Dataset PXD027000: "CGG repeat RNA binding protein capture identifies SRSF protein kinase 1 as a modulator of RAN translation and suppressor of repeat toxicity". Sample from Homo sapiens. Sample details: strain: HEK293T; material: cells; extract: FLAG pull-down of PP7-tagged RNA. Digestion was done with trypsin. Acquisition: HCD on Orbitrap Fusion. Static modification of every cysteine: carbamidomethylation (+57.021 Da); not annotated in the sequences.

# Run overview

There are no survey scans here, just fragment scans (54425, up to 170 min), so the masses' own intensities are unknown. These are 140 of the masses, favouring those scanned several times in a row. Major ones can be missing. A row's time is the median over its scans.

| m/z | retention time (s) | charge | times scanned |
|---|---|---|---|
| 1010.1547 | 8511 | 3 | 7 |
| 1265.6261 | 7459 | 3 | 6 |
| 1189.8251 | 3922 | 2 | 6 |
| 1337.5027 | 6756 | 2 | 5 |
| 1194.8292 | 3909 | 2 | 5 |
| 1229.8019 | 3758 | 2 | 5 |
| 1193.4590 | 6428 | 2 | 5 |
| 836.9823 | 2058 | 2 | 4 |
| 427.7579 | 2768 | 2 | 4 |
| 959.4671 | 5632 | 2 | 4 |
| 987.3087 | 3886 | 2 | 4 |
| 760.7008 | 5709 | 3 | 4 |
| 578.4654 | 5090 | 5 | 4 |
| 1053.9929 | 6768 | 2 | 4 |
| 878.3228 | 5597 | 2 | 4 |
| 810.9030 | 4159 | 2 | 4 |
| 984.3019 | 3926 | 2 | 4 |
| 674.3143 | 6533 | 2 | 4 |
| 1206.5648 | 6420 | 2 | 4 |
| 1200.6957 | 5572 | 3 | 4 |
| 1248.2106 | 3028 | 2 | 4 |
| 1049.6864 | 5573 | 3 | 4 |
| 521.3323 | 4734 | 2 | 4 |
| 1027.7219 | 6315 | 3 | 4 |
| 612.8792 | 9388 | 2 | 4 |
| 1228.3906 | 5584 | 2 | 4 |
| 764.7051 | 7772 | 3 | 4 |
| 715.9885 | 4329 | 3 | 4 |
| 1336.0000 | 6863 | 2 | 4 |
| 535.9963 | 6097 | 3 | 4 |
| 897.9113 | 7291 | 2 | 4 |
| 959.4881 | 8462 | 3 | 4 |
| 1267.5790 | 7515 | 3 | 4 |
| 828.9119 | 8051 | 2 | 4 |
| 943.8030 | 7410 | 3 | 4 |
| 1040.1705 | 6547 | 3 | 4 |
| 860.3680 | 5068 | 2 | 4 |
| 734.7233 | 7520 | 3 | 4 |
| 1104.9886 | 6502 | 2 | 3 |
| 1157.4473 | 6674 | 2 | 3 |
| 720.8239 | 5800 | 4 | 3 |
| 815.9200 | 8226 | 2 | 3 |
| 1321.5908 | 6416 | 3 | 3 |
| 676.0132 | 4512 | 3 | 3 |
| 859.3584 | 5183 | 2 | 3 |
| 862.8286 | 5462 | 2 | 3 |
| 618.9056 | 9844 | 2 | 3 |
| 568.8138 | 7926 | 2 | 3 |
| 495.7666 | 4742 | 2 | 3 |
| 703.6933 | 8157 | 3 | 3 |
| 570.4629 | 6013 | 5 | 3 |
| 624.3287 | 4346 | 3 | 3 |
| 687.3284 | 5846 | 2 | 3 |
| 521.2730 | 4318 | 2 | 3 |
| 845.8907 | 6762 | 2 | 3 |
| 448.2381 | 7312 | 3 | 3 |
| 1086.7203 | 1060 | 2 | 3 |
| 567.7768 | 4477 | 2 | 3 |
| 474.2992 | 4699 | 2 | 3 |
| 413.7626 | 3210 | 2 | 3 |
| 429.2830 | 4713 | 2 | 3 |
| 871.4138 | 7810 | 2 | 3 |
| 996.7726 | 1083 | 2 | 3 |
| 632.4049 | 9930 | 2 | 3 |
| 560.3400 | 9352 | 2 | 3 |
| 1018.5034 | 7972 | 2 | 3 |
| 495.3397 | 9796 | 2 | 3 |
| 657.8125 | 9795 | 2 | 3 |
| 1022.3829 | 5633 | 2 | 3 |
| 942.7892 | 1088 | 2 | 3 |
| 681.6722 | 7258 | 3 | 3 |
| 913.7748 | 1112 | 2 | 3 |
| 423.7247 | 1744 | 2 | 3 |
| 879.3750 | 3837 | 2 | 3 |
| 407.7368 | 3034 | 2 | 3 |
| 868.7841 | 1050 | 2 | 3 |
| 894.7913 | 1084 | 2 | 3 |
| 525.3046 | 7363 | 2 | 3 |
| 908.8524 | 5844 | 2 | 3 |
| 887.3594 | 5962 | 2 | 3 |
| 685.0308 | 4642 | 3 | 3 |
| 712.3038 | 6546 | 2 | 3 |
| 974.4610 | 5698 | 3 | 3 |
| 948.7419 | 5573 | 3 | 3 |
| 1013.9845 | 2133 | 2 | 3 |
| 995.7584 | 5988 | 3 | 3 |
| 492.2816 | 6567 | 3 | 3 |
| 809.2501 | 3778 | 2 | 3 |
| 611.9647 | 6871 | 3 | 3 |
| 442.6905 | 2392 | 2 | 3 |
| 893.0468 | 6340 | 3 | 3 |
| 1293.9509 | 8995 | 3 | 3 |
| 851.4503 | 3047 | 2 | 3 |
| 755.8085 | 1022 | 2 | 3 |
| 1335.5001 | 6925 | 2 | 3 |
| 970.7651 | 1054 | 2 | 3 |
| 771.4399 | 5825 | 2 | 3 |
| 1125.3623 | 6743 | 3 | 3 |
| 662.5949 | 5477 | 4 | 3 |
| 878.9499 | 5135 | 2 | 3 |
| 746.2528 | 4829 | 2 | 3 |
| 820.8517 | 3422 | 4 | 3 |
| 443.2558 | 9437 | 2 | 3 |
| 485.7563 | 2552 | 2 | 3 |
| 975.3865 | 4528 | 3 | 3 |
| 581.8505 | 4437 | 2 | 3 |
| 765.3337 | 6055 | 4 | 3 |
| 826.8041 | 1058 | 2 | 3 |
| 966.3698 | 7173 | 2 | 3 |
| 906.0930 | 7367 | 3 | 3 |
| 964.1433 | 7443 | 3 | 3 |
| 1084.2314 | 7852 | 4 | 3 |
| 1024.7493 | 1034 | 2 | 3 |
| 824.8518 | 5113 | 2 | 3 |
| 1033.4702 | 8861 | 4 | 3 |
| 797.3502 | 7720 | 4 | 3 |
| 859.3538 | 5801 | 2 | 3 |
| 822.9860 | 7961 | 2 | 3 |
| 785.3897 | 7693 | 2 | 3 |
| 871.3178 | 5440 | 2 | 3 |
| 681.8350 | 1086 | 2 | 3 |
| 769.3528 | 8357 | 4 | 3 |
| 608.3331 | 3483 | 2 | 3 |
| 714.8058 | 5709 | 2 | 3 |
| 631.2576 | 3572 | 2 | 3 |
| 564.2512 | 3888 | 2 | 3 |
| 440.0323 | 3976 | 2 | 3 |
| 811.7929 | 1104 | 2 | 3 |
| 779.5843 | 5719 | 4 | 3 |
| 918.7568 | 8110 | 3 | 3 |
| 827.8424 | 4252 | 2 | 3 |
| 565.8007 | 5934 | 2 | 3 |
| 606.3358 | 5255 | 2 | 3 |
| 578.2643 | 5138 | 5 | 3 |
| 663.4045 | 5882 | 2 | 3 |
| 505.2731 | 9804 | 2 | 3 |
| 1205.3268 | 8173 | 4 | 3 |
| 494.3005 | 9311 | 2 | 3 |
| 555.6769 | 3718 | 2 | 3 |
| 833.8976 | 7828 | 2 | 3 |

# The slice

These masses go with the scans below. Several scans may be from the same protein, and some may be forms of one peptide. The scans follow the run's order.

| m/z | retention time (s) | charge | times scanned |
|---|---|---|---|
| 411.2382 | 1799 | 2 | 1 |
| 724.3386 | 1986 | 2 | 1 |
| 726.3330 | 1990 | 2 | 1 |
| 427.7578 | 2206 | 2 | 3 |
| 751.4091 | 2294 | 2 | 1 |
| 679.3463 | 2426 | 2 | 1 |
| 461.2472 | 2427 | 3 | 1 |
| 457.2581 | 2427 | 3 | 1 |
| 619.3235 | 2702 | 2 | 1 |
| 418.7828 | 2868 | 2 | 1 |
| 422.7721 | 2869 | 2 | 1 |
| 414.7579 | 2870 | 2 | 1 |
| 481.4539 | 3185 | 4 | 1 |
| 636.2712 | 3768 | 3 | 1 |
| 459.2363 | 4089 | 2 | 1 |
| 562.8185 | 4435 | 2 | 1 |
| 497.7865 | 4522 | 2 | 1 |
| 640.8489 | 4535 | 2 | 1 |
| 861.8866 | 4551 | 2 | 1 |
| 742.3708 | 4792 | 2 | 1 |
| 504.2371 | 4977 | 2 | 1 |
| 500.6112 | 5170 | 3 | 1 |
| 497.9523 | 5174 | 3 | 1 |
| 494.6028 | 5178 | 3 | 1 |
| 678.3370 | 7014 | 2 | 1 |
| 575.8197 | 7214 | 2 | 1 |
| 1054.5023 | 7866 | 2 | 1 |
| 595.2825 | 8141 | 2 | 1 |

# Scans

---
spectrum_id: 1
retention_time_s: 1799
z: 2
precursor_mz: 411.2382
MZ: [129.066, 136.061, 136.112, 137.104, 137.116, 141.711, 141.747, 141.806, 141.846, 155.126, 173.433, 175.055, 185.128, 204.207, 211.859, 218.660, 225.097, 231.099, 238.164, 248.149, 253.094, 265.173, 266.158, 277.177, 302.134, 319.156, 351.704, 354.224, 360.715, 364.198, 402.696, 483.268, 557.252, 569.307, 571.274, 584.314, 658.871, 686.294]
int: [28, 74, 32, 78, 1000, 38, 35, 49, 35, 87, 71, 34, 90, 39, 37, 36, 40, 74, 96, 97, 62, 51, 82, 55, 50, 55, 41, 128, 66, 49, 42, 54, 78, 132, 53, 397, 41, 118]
Candidates: {"TK[+8.0142]TEAQK[+8.0142]": 0.99}
Marked peaks: y1-H2O at 137.116, y1 at 155.126, b2 at 238.164, y2-H2O at 265.173, y2-NH3 at 266.158, int TEA at 302.134, y3 at 354.224, y6++ at 360.715, y4 at 483.268, y5 at 584.314

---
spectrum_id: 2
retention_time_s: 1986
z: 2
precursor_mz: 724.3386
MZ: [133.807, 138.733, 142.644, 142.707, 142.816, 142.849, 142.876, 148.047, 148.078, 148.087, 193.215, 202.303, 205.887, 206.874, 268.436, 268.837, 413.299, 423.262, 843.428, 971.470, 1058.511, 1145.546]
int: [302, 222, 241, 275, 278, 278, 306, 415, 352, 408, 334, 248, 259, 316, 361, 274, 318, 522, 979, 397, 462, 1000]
Candidates: {"NSTSSQSQTSTASR[+6.0201]": 0.90}
Marked peaks: y8 at 843.428, y9 at 971.470, y10 at 1058.511, y11 at 1145.546

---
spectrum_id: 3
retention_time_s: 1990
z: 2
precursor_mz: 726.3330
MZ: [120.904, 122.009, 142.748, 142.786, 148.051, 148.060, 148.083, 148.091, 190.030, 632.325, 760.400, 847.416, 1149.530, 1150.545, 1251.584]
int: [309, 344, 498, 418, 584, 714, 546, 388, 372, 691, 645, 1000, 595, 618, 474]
Candidates: {"NSTSSQSQTSTASR[+10.0083]": 0.60}
Marked peaks: y6 at 632.325, y8 at 847.416, y11 at 1149.530

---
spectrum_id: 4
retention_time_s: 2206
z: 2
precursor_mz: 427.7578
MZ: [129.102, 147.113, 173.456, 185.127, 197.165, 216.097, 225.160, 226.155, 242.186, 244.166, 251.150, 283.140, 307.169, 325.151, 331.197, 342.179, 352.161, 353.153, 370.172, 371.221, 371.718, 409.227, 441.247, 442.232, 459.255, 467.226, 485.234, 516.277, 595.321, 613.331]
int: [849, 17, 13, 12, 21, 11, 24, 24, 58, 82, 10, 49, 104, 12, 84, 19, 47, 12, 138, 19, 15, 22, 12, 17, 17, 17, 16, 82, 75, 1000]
Candidates: no confident match

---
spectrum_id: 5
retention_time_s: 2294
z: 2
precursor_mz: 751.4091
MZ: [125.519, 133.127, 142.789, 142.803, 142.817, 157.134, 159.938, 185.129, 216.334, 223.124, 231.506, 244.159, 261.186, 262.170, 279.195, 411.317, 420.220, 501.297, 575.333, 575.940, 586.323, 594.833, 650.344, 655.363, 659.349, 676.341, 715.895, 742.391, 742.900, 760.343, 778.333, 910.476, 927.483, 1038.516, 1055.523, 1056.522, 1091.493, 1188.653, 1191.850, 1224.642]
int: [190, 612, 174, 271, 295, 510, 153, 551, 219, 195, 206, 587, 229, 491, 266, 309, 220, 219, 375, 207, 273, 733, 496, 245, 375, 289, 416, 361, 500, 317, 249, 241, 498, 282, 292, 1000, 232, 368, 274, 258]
Candidates: {"ALEK[+4.0251]EEEEEK[+4.0251]QK[+4.0251]": 0.99}
Marked peaks: y1-H2O at 133.127, a2 at 157.134, b2 at 185.129, y2-H2O at 261.186, y2-NH3 at 262.170, y2 at 279.195, y3 at 411.317, b5 at 575.333, y9-NH3++ at 586.323, y9++ at 594.833, y10-H2O++ at 650.344, y10++ at 659.349, b11++ at 676.341, y11++ at 715.895, parent-H2O++ at 742.391, parent-NH3++ at 742.900, y7-NH3 at 910.476, y7 at 927.483, y8-H2O at 1038.516, y8 at 1056.522, b9 at 1091.493, y9 at 1188.653

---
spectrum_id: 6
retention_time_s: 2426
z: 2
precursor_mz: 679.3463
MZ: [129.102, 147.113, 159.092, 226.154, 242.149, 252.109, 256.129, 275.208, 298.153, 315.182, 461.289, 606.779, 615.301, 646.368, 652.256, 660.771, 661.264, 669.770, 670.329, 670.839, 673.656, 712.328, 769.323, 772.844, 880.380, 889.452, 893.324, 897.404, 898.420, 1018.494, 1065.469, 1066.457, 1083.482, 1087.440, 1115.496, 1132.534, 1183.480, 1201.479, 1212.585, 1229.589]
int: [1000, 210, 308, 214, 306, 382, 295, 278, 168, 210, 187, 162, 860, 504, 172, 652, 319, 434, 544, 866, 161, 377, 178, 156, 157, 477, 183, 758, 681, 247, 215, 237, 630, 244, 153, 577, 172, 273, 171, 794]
Candidates: {"KPNEGADGQWKK": 0.99}
Marked peaks: y1-H2O at 129.102, y1 at 147.113, imm W at 159.092, b2 at 226.154, y2 at 275.208, int WK at 315.182, y3 at 461.289, y11-NH3++ at 606.779, y11++ at 615.301, y5 at 646.368, parent-NH3++ at 670.839, b7 at 712.328, b9-NH3 at 880.380, y8 at 889.452, b9 at 897.404, y9 at 1018.494, b10-H2O at 1065.469, b10-NH3 at 1066.457, b10 at 1083.482, y10-NH3 at 1115.496, y10 at 1132.534, y11 at 1229.589

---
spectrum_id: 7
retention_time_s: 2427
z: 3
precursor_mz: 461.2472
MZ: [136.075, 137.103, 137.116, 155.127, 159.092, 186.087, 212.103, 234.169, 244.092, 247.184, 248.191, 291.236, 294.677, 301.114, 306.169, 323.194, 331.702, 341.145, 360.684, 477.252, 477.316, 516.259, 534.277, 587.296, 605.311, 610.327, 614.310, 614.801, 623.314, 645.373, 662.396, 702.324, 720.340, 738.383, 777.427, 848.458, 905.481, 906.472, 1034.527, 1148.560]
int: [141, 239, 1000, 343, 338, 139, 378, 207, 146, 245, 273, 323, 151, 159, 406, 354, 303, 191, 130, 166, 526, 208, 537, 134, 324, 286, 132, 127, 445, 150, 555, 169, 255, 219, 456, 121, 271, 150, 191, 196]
Candidates: {"K[+8.0142]PNEGADGQWK[+8.0142]K[+8.0142]": 0.99}
Marked peaks: y1-H2O at 137.116, y1 at 155.127, imm W at 159.092, int GQ at 186.087, int PN at 212.103, b2 at 234.169, int NE at 244.092, y2 at 291.236, y4-NH3++ at 294.677, int NEG at 301.114, int WK[+8.0142] at 323.194, y5++ at 331.702, int PNE at 341.145, b4 at 477.252, y3 at 477.316, b5 at 534.277, b6-H2O at 587.296, b6 at 605.311, b11++ at 614.310, y11-NH3++ at 614.801, y11++ at 623.314, y5-NH3 at 645.373, y5 at 662.396, b7-H2O at 702.324, b7 at 720.340, y6 at 777.427, y7 at 848.458, y8 at 905.481, y9 at 1034.527, y10 at 1148.560

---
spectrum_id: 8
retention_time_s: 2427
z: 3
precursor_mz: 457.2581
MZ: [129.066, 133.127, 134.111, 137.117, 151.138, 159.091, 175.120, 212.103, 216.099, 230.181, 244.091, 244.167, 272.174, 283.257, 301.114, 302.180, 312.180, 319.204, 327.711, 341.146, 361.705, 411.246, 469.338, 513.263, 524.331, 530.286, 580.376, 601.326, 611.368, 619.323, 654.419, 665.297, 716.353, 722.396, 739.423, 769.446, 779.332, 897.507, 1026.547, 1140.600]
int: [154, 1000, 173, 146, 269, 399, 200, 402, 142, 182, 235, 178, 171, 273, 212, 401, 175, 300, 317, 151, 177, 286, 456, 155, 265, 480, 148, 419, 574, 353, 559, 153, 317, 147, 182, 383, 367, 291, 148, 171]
Candidates: {"K[+4.0251]PNEGADGQWK[+4.0251]K[+4.0251]": 0.99}
Marked peaks: int GA at 129.066, y1-H2O at 133.127, y1-NH3 at 134.111, y1 at 151.138, imm W at 159.091, int PN at 212.103, int NE-CO at 216.099, b2 at 230.181, int NE at 244.091, y2 at 283.257, int NEG at 301.114, y5-NH3++ at 319.204, y5++ at 327.711, int PNE at 341.146, y3 at 469.338, b5-NH3 at 513.263, b5 at 530.286, y4-NH3 at 580.376, b6 at 601.326, y11++ at 619.323, y5 at 654.419, b7 at 716.353, y6 at 769.446, y8 at 897.507, y9 at 1026.547, y10 at 1140.600

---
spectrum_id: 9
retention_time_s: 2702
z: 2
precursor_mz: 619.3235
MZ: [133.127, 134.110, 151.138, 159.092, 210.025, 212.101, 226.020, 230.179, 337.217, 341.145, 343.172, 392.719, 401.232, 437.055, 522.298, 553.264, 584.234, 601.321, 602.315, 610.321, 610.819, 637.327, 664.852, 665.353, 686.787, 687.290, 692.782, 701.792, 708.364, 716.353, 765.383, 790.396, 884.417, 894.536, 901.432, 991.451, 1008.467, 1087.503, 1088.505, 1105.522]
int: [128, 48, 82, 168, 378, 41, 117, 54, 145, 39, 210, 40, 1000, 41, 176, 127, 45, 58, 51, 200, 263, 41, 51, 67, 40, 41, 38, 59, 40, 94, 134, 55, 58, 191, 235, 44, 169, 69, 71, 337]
Against scan 8, this peptide measures about 132.12 Da lighter. Shared peaks include scan 8's b2, b6, b7 and y1. Moved by the same mass: scan 8's y3 to 337.217 (y2 here), y5 to 522.298 (y4 here), y6 to 637.327 (y5 here), y8 to 765.383 (y7 here), y10 to 1008.467 (y9 here).
Candidates: {"K[+4.0251]PNEGADGQWK[+4.0251]": 0.99}
Marked peaks: y1-H2O at 133.127, y1-NH3 at 134.110, y1 at 151.138, imm W at 159.092, int PN at 212.101, b2 at 230.179, y2 at 337.217, int PNE at 341.145, y4 at 522.298, y10++ at 553.264, int PNEGAD at 584.234, b6 at 601.321, parent-H2O++ at 610.321, parent-NH3++ at 610.819, y5 at 637.327, y6 at 708.364, b7 at 716.353, y7 at 765.383, b9 at 901.432, y9-NH3 at 991.451, y9 at 1008.467, b10 at 1087.503, y10-NH3 at 1088.505, y10 at 1105.522

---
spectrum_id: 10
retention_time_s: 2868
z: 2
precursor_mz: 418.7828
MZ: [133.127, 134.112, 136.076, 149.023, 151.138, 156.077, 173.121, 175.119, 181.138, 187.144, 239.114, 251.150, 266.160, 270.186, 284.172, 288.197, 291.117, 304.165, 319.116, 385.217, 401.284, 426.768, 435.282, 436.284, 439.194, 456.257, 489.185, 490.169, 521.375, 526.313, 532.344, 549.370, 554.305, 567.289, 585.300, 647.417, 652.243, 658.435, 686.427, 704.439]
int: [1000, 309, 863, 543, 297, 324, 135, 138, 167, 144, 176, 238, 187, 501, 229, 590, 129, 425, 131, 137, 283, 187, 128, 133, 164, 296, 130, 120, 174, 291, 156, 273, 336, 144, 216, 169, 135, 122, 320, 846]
Candidates: {"K[+4.0251]GFVLHK[+4.0251]": 0.99}
Marked peaks: y1-H2O at 133.127, y1-NH3 at 134.112, y1 at 151.138, b2-NH3 at 173.121, y2-H2O at 270.186, y2 at 288.197, int GFV at 304.165, y3 at 401.284, b4 at 436.284, a5 at 521.375, b5-NH3 at 532.344, b5 at 549.370, y5 at 647.417, a6 at 658.435, b6 at 686.427, y6 at 704.439

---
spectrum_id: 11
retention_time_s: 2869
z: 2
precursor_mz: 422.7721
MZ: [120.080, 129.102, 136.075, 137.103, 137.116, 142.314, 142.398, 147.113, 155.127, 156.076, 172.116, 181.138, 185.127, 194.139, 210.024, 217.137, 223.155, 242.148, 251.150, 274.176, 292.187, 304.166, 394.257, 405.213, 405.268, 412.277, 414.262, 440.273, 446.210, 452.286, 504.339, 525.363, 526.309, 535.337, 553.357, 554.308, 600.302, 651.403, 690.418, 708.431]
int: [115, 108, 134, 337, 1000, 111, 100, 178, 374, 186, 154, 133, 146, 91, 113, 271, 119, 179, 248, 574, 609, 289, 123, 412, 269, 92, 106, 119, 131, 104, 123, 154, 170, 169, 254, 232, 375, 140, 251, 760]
Candidates: {"K[+8.0142]GFVLHK[+8.0142]": 0.99}
Marked peaks: imm F at 120.080, y1-H2O at 137.116, y1 at 155.127, b2 at 194.139, y2-H2O at 274.176, y2 at 292.187, int GFV at 304.166, y3 at 405.268, a4 at 412.277, parent-NH3++ at 414.262, b4 at 440.273, y4 at 504.339, a5 at 525.363, b5 at 553.357, y5 at 651.403, b6 at 690.418, y6 at 708.431

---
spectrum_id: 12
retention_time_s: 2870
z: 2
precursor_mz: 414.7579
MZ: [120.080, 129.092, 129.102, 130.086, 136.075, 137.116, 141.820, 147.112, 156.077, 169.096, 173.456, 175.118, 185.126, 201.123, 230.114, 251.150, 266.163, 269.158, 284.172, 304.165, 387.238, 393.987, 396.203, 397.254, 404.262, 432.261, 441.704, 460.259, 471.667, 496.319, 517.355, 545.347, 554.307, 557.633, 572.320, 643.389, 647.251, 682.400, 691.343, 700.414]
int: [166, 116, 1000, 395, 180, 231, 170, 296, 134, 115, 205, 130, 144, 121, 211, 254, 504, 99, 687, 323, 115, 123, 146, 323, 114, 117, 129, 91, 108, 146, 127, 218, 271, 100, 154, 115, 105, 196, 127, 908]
Candidates: {"KGFVLHK": 0.99}
Marked peaks: imm F at 120.080, y1-H2O at 129.102, y1-NH3 at 130.086, y1 at 147.112, b2-NH3 at 169.096, y2 at 284.172, int GFV at 304.165, y3 at 397.254, a4 at 404.262, b4 at 432.261, y4 at 496.319, b5 at 545.347, y5 at 643.389, b6 at 682.400, y6 at 700.414

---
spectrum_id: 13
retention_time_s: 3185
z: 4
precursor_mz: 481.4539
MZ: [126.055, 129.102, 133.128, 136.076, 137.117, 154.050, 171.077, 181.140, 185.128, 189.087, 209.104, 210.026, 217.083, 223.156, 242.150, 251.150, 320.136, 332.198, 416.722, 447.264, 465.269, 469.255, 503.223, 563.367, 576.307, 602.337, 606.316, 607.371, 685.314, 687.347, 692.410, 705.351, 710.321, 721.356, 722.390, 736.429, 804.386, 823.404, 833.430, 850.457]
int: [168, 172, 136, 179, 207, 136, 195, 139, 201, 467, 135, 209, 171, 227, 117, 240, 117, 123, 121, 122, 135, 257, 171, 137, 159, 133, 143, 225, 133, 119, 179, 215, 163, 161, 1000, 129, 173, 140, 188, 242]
Candidates: {"SEEAHAEDSVM[+15.9949]DHHFR[+10.0083]": 0.75}
Marked peaks: y1 at 185.128, a2 at 189.087, b2 at 217.083, y2 at 332.198, y3 at 469.255, y4 at 606.316, y6-CH4SO at 804.386

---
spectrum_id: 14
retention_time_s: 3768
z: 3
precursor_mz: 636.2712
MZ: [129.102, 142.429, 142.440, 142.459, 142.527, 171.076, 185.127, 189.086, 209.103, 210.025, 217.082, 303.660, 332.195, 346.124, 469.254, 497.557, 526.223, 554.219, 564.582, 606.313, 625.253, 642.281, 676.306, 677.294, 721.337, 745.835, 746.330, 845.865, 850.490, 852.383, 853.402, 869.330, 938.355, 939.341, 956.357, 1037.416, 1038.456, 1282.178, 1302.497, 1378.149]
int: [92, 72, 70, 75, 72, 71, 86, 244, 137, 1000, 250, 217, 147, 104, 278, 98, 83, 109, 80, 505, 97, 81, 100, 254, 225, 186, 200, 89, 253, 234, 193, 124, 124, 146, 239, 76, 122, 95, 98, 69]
Candidates: {"SEEAHAEDSVMDHHFR[+10.0083]": 0.99}
Marked peaks: y1 at 185.127, a2 at 189.086, int AH at 209.103, b2 at 217.082, y4++ at 303.660, y2 at 332.195, b3 at 346.124, y3 at 469.254, a5 at 526.223, b5 at 554.219, y4 at 606.313, b6 at 625.253, y11++ at 677.294, y5 at 721.337, y14++ at 845.865, y6 at 852.383, b8 at 869.330, b9-H2O at 938.355, b9 at 956.357, b10-H2O at 1037.416

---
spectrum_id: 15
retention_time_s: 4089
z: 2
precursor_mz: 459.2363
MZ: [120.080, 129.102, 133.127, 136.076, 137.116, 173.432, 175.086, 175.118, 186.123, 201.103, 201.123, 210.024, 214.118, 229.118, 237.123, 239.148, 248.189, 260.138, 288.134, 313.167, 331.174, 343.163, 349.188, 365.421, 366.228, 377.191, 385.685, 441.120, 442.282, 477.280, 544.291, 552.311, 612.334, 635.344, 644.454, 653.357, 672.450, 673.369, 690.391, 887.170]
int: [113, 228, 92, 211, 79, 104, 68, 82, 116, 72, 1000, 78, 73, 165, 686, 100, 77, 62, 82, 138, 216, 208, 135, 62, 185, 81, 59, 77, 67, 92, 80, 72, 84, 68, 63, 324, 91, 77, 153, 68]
Candidates: {"TYTWNTK[+4.0251]": 0.70}
Marked peaks: y1-H2O at 133.127, imm Y at 136.076, a2 at 237.123, y3 at 366.228, y4 at 552.311, y5-H2O at 635.344, y5 at 653.357

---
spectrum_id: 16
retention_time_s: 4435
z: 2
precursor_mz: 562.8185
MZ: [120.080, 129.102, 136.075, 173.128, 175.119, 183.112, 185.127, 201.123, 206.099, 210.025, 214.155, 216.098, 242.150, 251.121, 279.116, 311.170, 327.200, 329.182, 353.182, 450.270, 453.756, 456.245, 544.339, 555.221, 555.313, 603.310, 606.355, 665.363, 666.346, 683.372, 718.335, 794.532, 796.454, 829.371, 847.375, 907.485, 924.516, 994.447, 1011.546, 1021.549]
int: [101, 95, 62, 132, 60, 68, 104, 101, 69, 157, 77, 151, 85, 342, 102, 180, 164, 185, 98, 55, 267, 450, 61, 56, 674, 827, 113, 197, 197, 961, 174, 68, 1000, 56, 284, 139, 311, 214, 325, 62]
Candidates: {"LSQLQVEAAR[+10.0083]": 0.99}
Marked peaks: a2 at 173.128, b2-H2O at 183.112, y1 at 185.127, b2 at 201.123, int QL-CO at 214.155, int SQ at 216.098, int QL at 242.150, b3-H2O at 311.170, y3 at 327.200, b3 at 329.182, y8-H2O++ at 453.756, y4 at 456.245, y5 at 555.313, y6-H2O at 665.363, y6-NH3 at 666.346, y6 at 683.372, y7 at 796.454, y8-NH3 at 907.485, y8 at 924.516, y9 at 1011.546

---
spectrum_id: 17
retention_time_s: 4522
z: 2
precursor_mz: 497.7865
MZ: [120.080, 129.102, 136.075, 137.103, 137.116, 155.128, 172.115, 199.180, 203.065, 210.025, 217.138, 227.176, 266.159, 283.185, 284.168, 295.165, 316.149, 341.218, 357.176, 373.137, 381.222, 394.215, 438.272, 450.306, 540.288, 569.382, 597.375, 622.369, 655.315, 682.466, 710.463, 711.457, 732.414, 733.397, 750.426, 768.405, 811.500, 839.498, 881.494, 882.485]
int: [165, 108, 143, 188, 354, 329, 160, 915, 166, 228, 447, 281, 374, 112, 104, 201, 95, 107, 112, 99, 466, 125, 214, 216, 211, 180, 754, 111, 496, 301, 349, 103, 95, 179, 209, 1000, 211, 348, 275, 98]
Candidates: {"LLLDQEQK[+8.0142]": 0.99}
Marked peaks: y1-H2O at 137.116, y1 at 155.128, a2 at 199.180, b2 at 227.176, y2-NH3 at 266.159, y2 at 283.185, int LDQ at 357.176, int DQE at 373.137, y3-H2O at 394.215, y4 at 540.288, y5 at 655.315, y6 at 768.405, y7 at 881.494

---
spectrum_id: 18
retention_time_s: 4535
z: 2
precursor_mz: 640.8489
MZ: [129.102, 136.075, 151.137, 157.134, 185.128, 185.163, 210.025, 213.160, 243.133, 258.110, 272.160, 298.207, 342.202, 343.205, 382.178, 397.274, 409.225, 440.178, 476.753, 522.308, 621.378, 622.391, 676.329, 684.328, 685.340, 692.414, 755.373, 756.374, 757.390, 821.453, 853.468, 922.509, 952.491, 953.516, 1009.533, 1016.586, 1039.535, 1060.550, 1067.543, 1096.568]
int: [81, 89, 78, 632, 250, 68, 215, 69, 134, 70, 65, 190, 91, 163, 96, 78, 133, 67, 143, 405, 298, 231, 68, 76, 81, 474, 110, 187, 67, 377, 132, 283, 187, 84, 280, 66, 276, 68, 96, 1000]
Candidates: {"AISSTEAVLNNR[+6.0201]": 0.99}
Marked peaks: a2 at 157.134, b2 at 185.128, int VL-CO at 185.163, int VL at 213.160, b3 at 272.160, y3 at 409.225, y4 at 522.308, y5 at 621.378, y6 at 692.414, y7 at 821.453, y8 at 922.509, y9 at 1009.533, y10 at 1096.568

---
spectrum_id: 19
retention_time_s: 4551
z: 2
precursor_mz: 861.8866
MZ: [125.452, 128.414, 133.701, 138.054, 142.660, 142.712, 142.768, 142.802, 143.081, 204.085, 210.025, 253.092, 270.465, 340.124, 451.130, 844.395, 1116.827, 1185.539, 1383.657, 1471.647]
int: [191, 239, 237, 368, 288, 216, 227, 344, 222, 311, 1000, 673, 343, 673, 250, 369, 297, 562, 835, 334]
Candidates: {"DHSPTPSVFNSDEER[+6.0201]": 0.60}
Marked peaks: b2 at 253.092, b3 at 340.124, y10 at 1185.539, y12 at 1383.657

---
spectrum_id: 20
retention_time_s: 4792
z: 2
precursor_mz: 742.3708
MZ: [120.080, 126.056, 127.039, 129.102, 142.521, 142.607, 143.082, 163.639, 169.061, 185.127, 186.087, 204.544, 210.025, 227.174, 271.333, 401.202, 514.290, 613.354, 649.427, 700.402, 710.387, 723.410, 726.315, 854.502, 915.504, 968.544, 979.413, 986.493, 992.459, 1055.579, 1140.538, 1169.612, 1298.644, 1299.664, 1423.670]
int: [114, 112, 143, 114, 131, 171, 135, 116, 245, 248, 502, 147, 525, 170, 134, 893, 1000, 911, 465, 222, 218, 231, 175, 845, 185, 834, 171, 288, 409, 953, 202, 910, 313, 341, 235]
Candidates: {"ANENSNIQVLSER[+10.0083]": 0.99}
Marked peaks: b2-NH3 at 169.061, y1 at 185.127, b2 at 186.087, y3 at 401.202, y4 at 514.290, y5 at 613.354, y6-H2O at 723.410, b7-NH3 at 726.315, y7 at 854.502, y8 at 968.544, y9 at 1055.579, y10 at 1169.612, y11 at 1298.644

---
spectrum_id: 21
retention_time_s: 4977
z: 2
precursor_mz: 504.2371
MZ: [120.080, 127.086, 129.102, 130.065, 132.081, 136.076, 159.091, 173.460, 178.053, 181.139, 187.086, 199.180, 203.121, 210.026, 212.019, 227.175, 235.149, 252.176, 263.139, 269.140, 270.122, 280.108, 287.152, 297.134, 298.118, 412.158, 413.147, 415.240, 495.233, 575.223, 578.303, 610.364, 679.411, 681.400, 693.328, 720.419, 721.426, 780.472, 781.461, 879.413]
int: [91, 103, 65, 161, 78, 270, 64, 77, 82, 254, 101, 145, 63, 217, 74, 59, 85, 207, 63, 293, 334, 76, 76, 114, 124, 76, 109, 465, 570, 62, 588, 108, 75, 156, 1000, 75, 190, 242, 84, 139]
Candidates: {"QWDYYAR[+6.0201]": 0.99}
Marked peaks: imm Y at 136.076, imm W at 159.091, y1 at 181.139, y2-NH3 at 235.149, y2 at 252.176, a2 at 287.152, b2-H2O at 297.134, b2-NH3 at 298.118, b3-H2O at 412.158, b3-NH3 at 413.147, y3 at 415.240, parent-H2O++ at 495.233, b4-H2O at 575.223, y4 at 578.303, y5 at 693.328, y6 at 879.413

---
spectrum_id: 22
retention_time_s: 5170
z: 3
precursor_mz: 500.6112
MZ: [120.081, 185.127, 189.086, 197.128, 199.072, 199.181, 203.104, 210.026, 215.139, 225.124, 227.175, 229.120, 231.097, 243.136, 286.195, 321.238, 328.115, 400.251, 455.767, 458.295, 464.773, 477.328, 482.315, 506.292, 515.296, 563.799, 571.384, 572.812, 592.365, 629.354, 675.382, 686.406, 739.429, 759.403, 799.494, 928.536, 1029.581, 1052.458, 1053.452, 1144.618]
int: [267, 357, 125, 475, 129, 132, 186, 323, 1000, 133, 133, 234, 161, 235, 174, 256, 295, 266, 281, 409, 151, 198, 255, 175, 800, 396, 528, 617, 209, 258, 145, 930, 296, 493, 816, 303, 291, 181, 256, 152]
Candidates: {"ELLDTELDLHK[+8.0142]R[+10.0083]": 0.99}
Marked peaks: y1 at 185.127, int LL-CO at 199.181, int TE-CO at 203.104, a2 at 215.139, b2-H2O at 225.124, int LL at 227.175, int LD at 229.120, int TE at 231.097, b2 at 243.136, y4++ at 286.195, y2 at 321.238, y6++ at 400.251, y7-H2O++ at 455.767, y3 at 458.295, y7++ at 464.773, y8-H2O++ at 506.292, y8++ at 515.296, y9-H2O++ at 563.799, y4 at 571.384, y9++ at 572.812, y10++ at 629.354, y5 at 686.406, y6 at 799.494, y7 at 928.536, y8 at 1029.581, y9 at 1144.618

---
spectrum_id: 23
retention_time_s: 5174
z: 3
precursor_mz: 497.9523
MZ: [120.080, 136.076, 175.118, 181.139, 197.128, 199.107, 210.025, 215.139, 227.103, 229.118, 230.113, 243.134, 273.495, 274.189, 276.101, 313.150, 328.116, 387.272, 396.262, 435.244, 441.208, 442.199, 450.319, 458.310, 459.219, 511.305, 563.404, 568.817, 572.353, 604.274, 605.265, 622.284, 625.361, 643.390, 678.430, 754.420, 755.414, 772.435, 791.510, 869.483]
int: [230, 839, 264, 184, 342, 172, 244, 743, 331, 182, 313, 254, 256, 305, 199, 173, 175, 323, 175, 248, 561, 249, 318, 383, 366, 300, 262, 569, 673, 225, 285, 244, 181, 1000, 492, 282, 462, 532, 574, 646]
Relative to scan 22, this peptide measures about 7.98 Da lighter. Shared peaks include scan 22's b2. Shifted by that mass, divided by the ion's charge: scan 22's y3 to 450.319, y4 to 563.404, y5 to 678.430, y6 to 791.510, y6++ to 396.262.
Candidates: {"ELLDTELDLHK[+4.0251]R[+6.0201]": 0.99}
Marked peaks: y1 at 181.139, a2 at 215.139, b2 at 243.134, y6++ at 396.262, y3 at 450.319, y8++ at 511.305, y4 at 563.404, y9++ at 568.817, y10++ at 625.361, y5 at 678.430, y6 at 791.510

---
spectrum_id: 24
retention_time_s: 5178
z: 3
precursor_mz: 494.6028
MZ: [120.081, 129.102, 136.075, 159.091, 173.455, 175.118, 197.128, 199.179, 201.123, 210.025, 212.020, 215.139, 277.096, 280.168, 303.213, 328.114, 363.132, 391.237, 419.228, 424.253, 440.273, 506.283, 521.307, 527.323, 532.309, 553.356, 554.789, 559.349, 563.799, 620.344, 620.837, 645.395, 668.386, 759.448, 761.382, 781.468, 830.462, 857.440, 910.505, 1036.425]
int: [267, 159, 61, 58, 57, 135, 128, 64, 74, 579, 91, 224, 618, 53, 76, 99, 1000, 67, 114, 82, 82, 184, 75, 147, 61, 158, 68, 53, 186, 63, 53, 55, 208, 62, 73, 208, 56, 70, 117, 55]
Against scan 23, the neutral mass is about 10.05 Da lighter. Shifted by that mass, divided by the ion's charge: scan 23's y3 to 440.273, y4 to 553.356, y5 to 668.386, y6 to 781.468, y6++ to 391.237.
Candidates: {"ELLDTELDLHKR": 0.99}
Marked peaks: y1 at 175.118, a2 at 215.139, y2 at 303.213, y6++ at 391.237, y3 at 440.273, y8++ at 506.283, y4 at 553.356, y9-H2O++ at 554.789, y9++ at 563.799, y10++ at 620.344, y5 at 668.386, y6 at 781.468, y7 at 910.505

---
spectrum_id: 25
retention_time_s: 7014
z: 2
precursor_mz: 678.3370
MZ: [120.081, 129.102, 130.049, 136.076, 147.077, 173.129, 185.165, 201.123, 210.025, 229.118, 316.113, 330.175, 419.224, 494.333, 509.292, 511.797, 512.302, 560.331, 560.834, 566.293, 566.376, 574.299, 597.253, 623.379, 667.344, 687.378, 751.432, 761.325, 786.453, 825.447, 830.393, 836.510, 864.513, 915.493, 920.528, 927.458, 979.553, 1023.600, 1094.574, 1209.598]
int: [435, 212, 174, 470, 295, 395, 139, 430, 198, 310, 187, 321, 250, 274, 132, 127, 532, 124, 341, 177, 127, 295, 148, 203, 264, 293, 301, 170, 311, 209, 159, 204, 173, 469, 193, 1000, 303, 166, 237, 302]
Candidates: {"R[+10.0083]TLLEQLDDDQ": 0.99}
Marked peaks: y1-NH3 at 130.049, y1 at 147.077, b4 at 494.333, b5 at 623.379, b6 at 751.432, b7 at 864.513, b8 at 979.553, b9 at 1094.574, b10 at 1209.598

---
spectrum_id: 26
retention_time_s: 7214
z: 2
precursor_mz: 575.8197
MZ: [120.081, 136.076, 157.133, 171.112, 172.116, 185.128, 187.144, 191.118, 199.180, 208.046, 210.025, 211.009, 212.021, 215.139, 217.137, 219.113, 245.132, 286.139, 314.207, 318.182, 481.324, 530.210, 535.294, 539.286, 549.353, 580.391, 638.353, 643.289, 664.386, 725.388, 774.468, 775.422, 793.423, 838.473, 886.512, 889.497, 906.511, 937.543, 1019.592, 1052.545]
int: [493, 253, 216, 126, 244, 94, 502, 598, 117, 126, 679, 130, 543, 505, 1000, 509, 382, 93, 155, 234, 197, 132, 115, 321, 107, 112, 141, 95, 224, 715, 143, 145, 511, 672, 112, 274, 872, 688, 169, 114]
Candidates: {"MLIEDVDALK[+4.0251]": 0.99}
Marked peaks: a2 at 217.137, b2 at 245.132, int VDA at 286.139, y5 at 549.353, y6 at 664.386, y7 at 793.423, y8 at 906.511, y9 at 1019.592

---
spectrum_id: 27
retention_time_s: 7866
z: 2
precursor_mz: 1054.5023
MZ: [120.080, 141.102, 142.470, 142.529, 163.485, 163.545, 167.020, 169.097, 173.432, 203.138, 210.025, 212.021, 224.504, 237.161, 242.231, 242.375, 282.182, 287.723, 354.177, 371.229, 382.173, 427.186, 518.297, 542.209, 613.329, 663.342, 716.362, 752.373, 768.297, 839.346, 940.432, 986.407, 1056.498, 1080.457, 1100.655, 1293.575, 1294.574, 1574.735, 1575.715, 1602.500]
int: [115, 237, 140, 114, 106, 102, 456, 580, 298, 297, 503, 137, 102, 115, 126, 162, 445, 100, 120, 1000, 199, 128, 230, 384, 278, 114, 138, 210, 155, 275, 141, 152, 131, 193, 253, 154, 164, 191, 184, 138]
Candidates: {"TDK[+4.0251]SSASAPDVDDPEAFPALA": 0.90}
Marked peaks: imm F at 120.080, y2 at 203.138, int PAL at 282.182, y4 at 371.229, y5 at 518.297, int PDVDD at 542.209, b8 at 752.373, b13 at 1293.575, b13 isotope at 1294.574

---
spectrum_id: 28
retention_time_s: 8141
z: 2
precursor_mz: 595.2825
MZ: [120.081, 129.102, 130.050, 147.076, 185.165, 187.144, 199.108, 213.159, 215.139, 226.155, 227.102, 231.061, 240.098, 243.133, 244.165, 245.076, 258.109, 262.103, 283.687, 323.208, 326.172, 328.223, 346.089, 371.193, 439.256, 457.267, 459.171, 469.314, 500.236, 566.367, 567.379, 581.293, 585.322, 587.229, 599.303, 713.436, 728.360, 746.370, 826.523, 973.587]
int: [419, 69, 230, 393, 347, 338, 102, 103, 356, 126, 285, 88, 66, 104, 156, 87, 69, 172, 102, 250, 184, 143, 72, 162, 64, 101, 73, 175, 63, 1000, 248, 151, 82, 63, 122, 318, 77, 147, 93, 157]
Relative to scan 25, this peptide measures about 166.11 Da lighter. The peaks in common include that scan's y1. Shifted by that mass: that scan's b4 to 328.223 (b3 here), b5 to 457.267 (b4 here), b6 to 585.322 (b5 here).
Candidates: {"TLLEQLDDDQ": 0.99}
Marked peaks: y1-NH3 at 130.050, y1 at 147.076, a2 at 187.144, b2 at 215.139, y2-NH3 at 245.076, y2 at 262.103, b3 at 328.223, int DDD at 346.089, int LEQ at 371.193, b4-H2O at 439.256, b4 at 457.267, int LDDD at 459.171, b5 at 585.322, y5-H2O at 587.229

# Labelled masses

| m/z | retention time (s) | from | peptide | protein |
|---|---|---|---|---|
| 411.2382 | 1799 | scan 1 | TK[+8.0142]TEAQK[+8.0142] | RBM27 |
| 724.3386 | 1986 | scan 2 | NSTSSQSQTSTASR[+6.0201] | FIP1L1 |
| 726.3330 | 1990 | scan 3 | NSTSSQSQTSTASR[+10.0083] (uncertain) | FIP1L1, if the peptide is right |
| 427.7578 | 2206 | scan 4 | not assigned | - |
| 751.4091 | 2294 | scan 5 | ALEK[+4.0251]EEEEEK[+4.0251]QK[+4.0251] | PRPF40A |
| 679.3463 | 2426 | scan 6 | KPNEGADGQWKK | SERBP1 |
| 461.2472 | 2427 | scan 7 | K[+8.0142]PNEGADGQWK[+8.0142]K[+8.0142] | SERBP1 |
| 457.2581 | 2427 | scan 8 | K[+4.0251]PNEGADGQWK[+4.0251]K[+4.0251] | SERBP1 |
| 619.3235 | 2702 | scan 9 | K[+4.0251]PNEGADGQWK[+4.0251] | SERBP1 |
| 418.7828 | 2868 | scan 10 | K[+4.0251]GFVLHK[+4.0251] | SERBP1 |
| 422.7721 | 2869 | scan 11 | K[+8.0142]GFVLHK[+8.0142] | SERBP1 |
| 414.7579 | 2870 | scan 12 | KGFVLHK | SERBP1 |
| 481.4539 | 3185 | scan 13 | SEEAHAEDSVM[+15.9949]DHHFR[+10.0083] (uncertain) | SERBP1, if the peptide is right |
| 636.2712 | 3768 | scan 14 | SEEAHAEDSVMDHHFR[+10.0083] | SERBP1 |
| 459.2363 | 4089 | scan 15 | TYTWNTK[+4.0251] (uncertain) | PRPF40A, if the peptide is right |
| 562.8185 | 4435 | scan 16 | LSQLQVEAAR[+10.0083] | RBM27 |
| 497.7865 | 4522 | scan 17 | LLLDQEQK[+8.0142] | DNAJC8 |
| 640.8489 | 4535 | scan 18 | AISSTEAVLNNR[+6.0201] | RBM27 (or a close relative) |
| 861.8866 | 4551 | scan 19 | DHSPTPSVFNSDEER[+6.0201] (uncertain) | FIP1L1, if the peptide is right |
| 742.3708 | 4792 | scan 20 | ANENSNIQVLSER[+10.0083] | FIP1L1 |
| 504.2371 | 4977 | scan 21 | QWDYYAR[+6.0201] | FIP1L1 |
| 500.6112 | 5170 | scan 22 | ELLDTELDLHK[+8.0142]R[+10.0083] | RBM27 |
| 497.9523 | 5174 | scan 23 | ELLDTELDLHK[+4.0251]R[+6.0201] | RBM27 |
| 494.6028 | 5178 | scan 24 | ELLDTELDLHKR | RBM27 |
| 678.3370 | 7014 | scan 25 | R[+10.0083]TLLEQLDDDQ | PRPF40A |
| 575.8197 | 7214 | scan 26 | MLIEDVDALK[+4.0251] | RBM27 |
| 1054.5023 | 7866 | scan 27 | TDK[+4.0251]SSASAPDVDDPEAFPALA | SERBP1 |
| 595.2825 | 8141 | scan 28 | TLLEQLDDDQ | PRPF40A |

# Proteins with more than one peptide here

- Scans 1, 16, 18, 22, 23, 24 and 26: 5 peptides of RNA-binding protein 27 (RBM27, Q9P2N5). These scans cover residues 1-10, 654-665, 894-912 and 926-935 of its 1060 residues. 1 of the peptides could also come from a close relative.
- Scans 2, 20 and 21: 3 peptides of Pre-mRNA 3'-end-processing factor FIP1 (FIP1L1, Q6UN15). These scans cover residues 273-286, 332-344 and 450-456 of its 594 residues. Scans 3 and 19 may belong here too.
- Scans 5, 25 and 28: 3 peptides of Pre-mRNA-processing factor 40 homolog A (PRPF40A, O75400). These scans cover residues 587-598 and 947-957 of its 957 residues. Scan 15 may belong here too.
- Scans 6, 7, 8, 9, 10, 11, 12, 14 and 27: 5 peptides of SERPINE1 mRNA-binding protein 1 (SERBP1, Q8NC51). These scans cover residues 310-327, 330-345 and 388-408 of its 408 residues. Scan 13 may belong here too.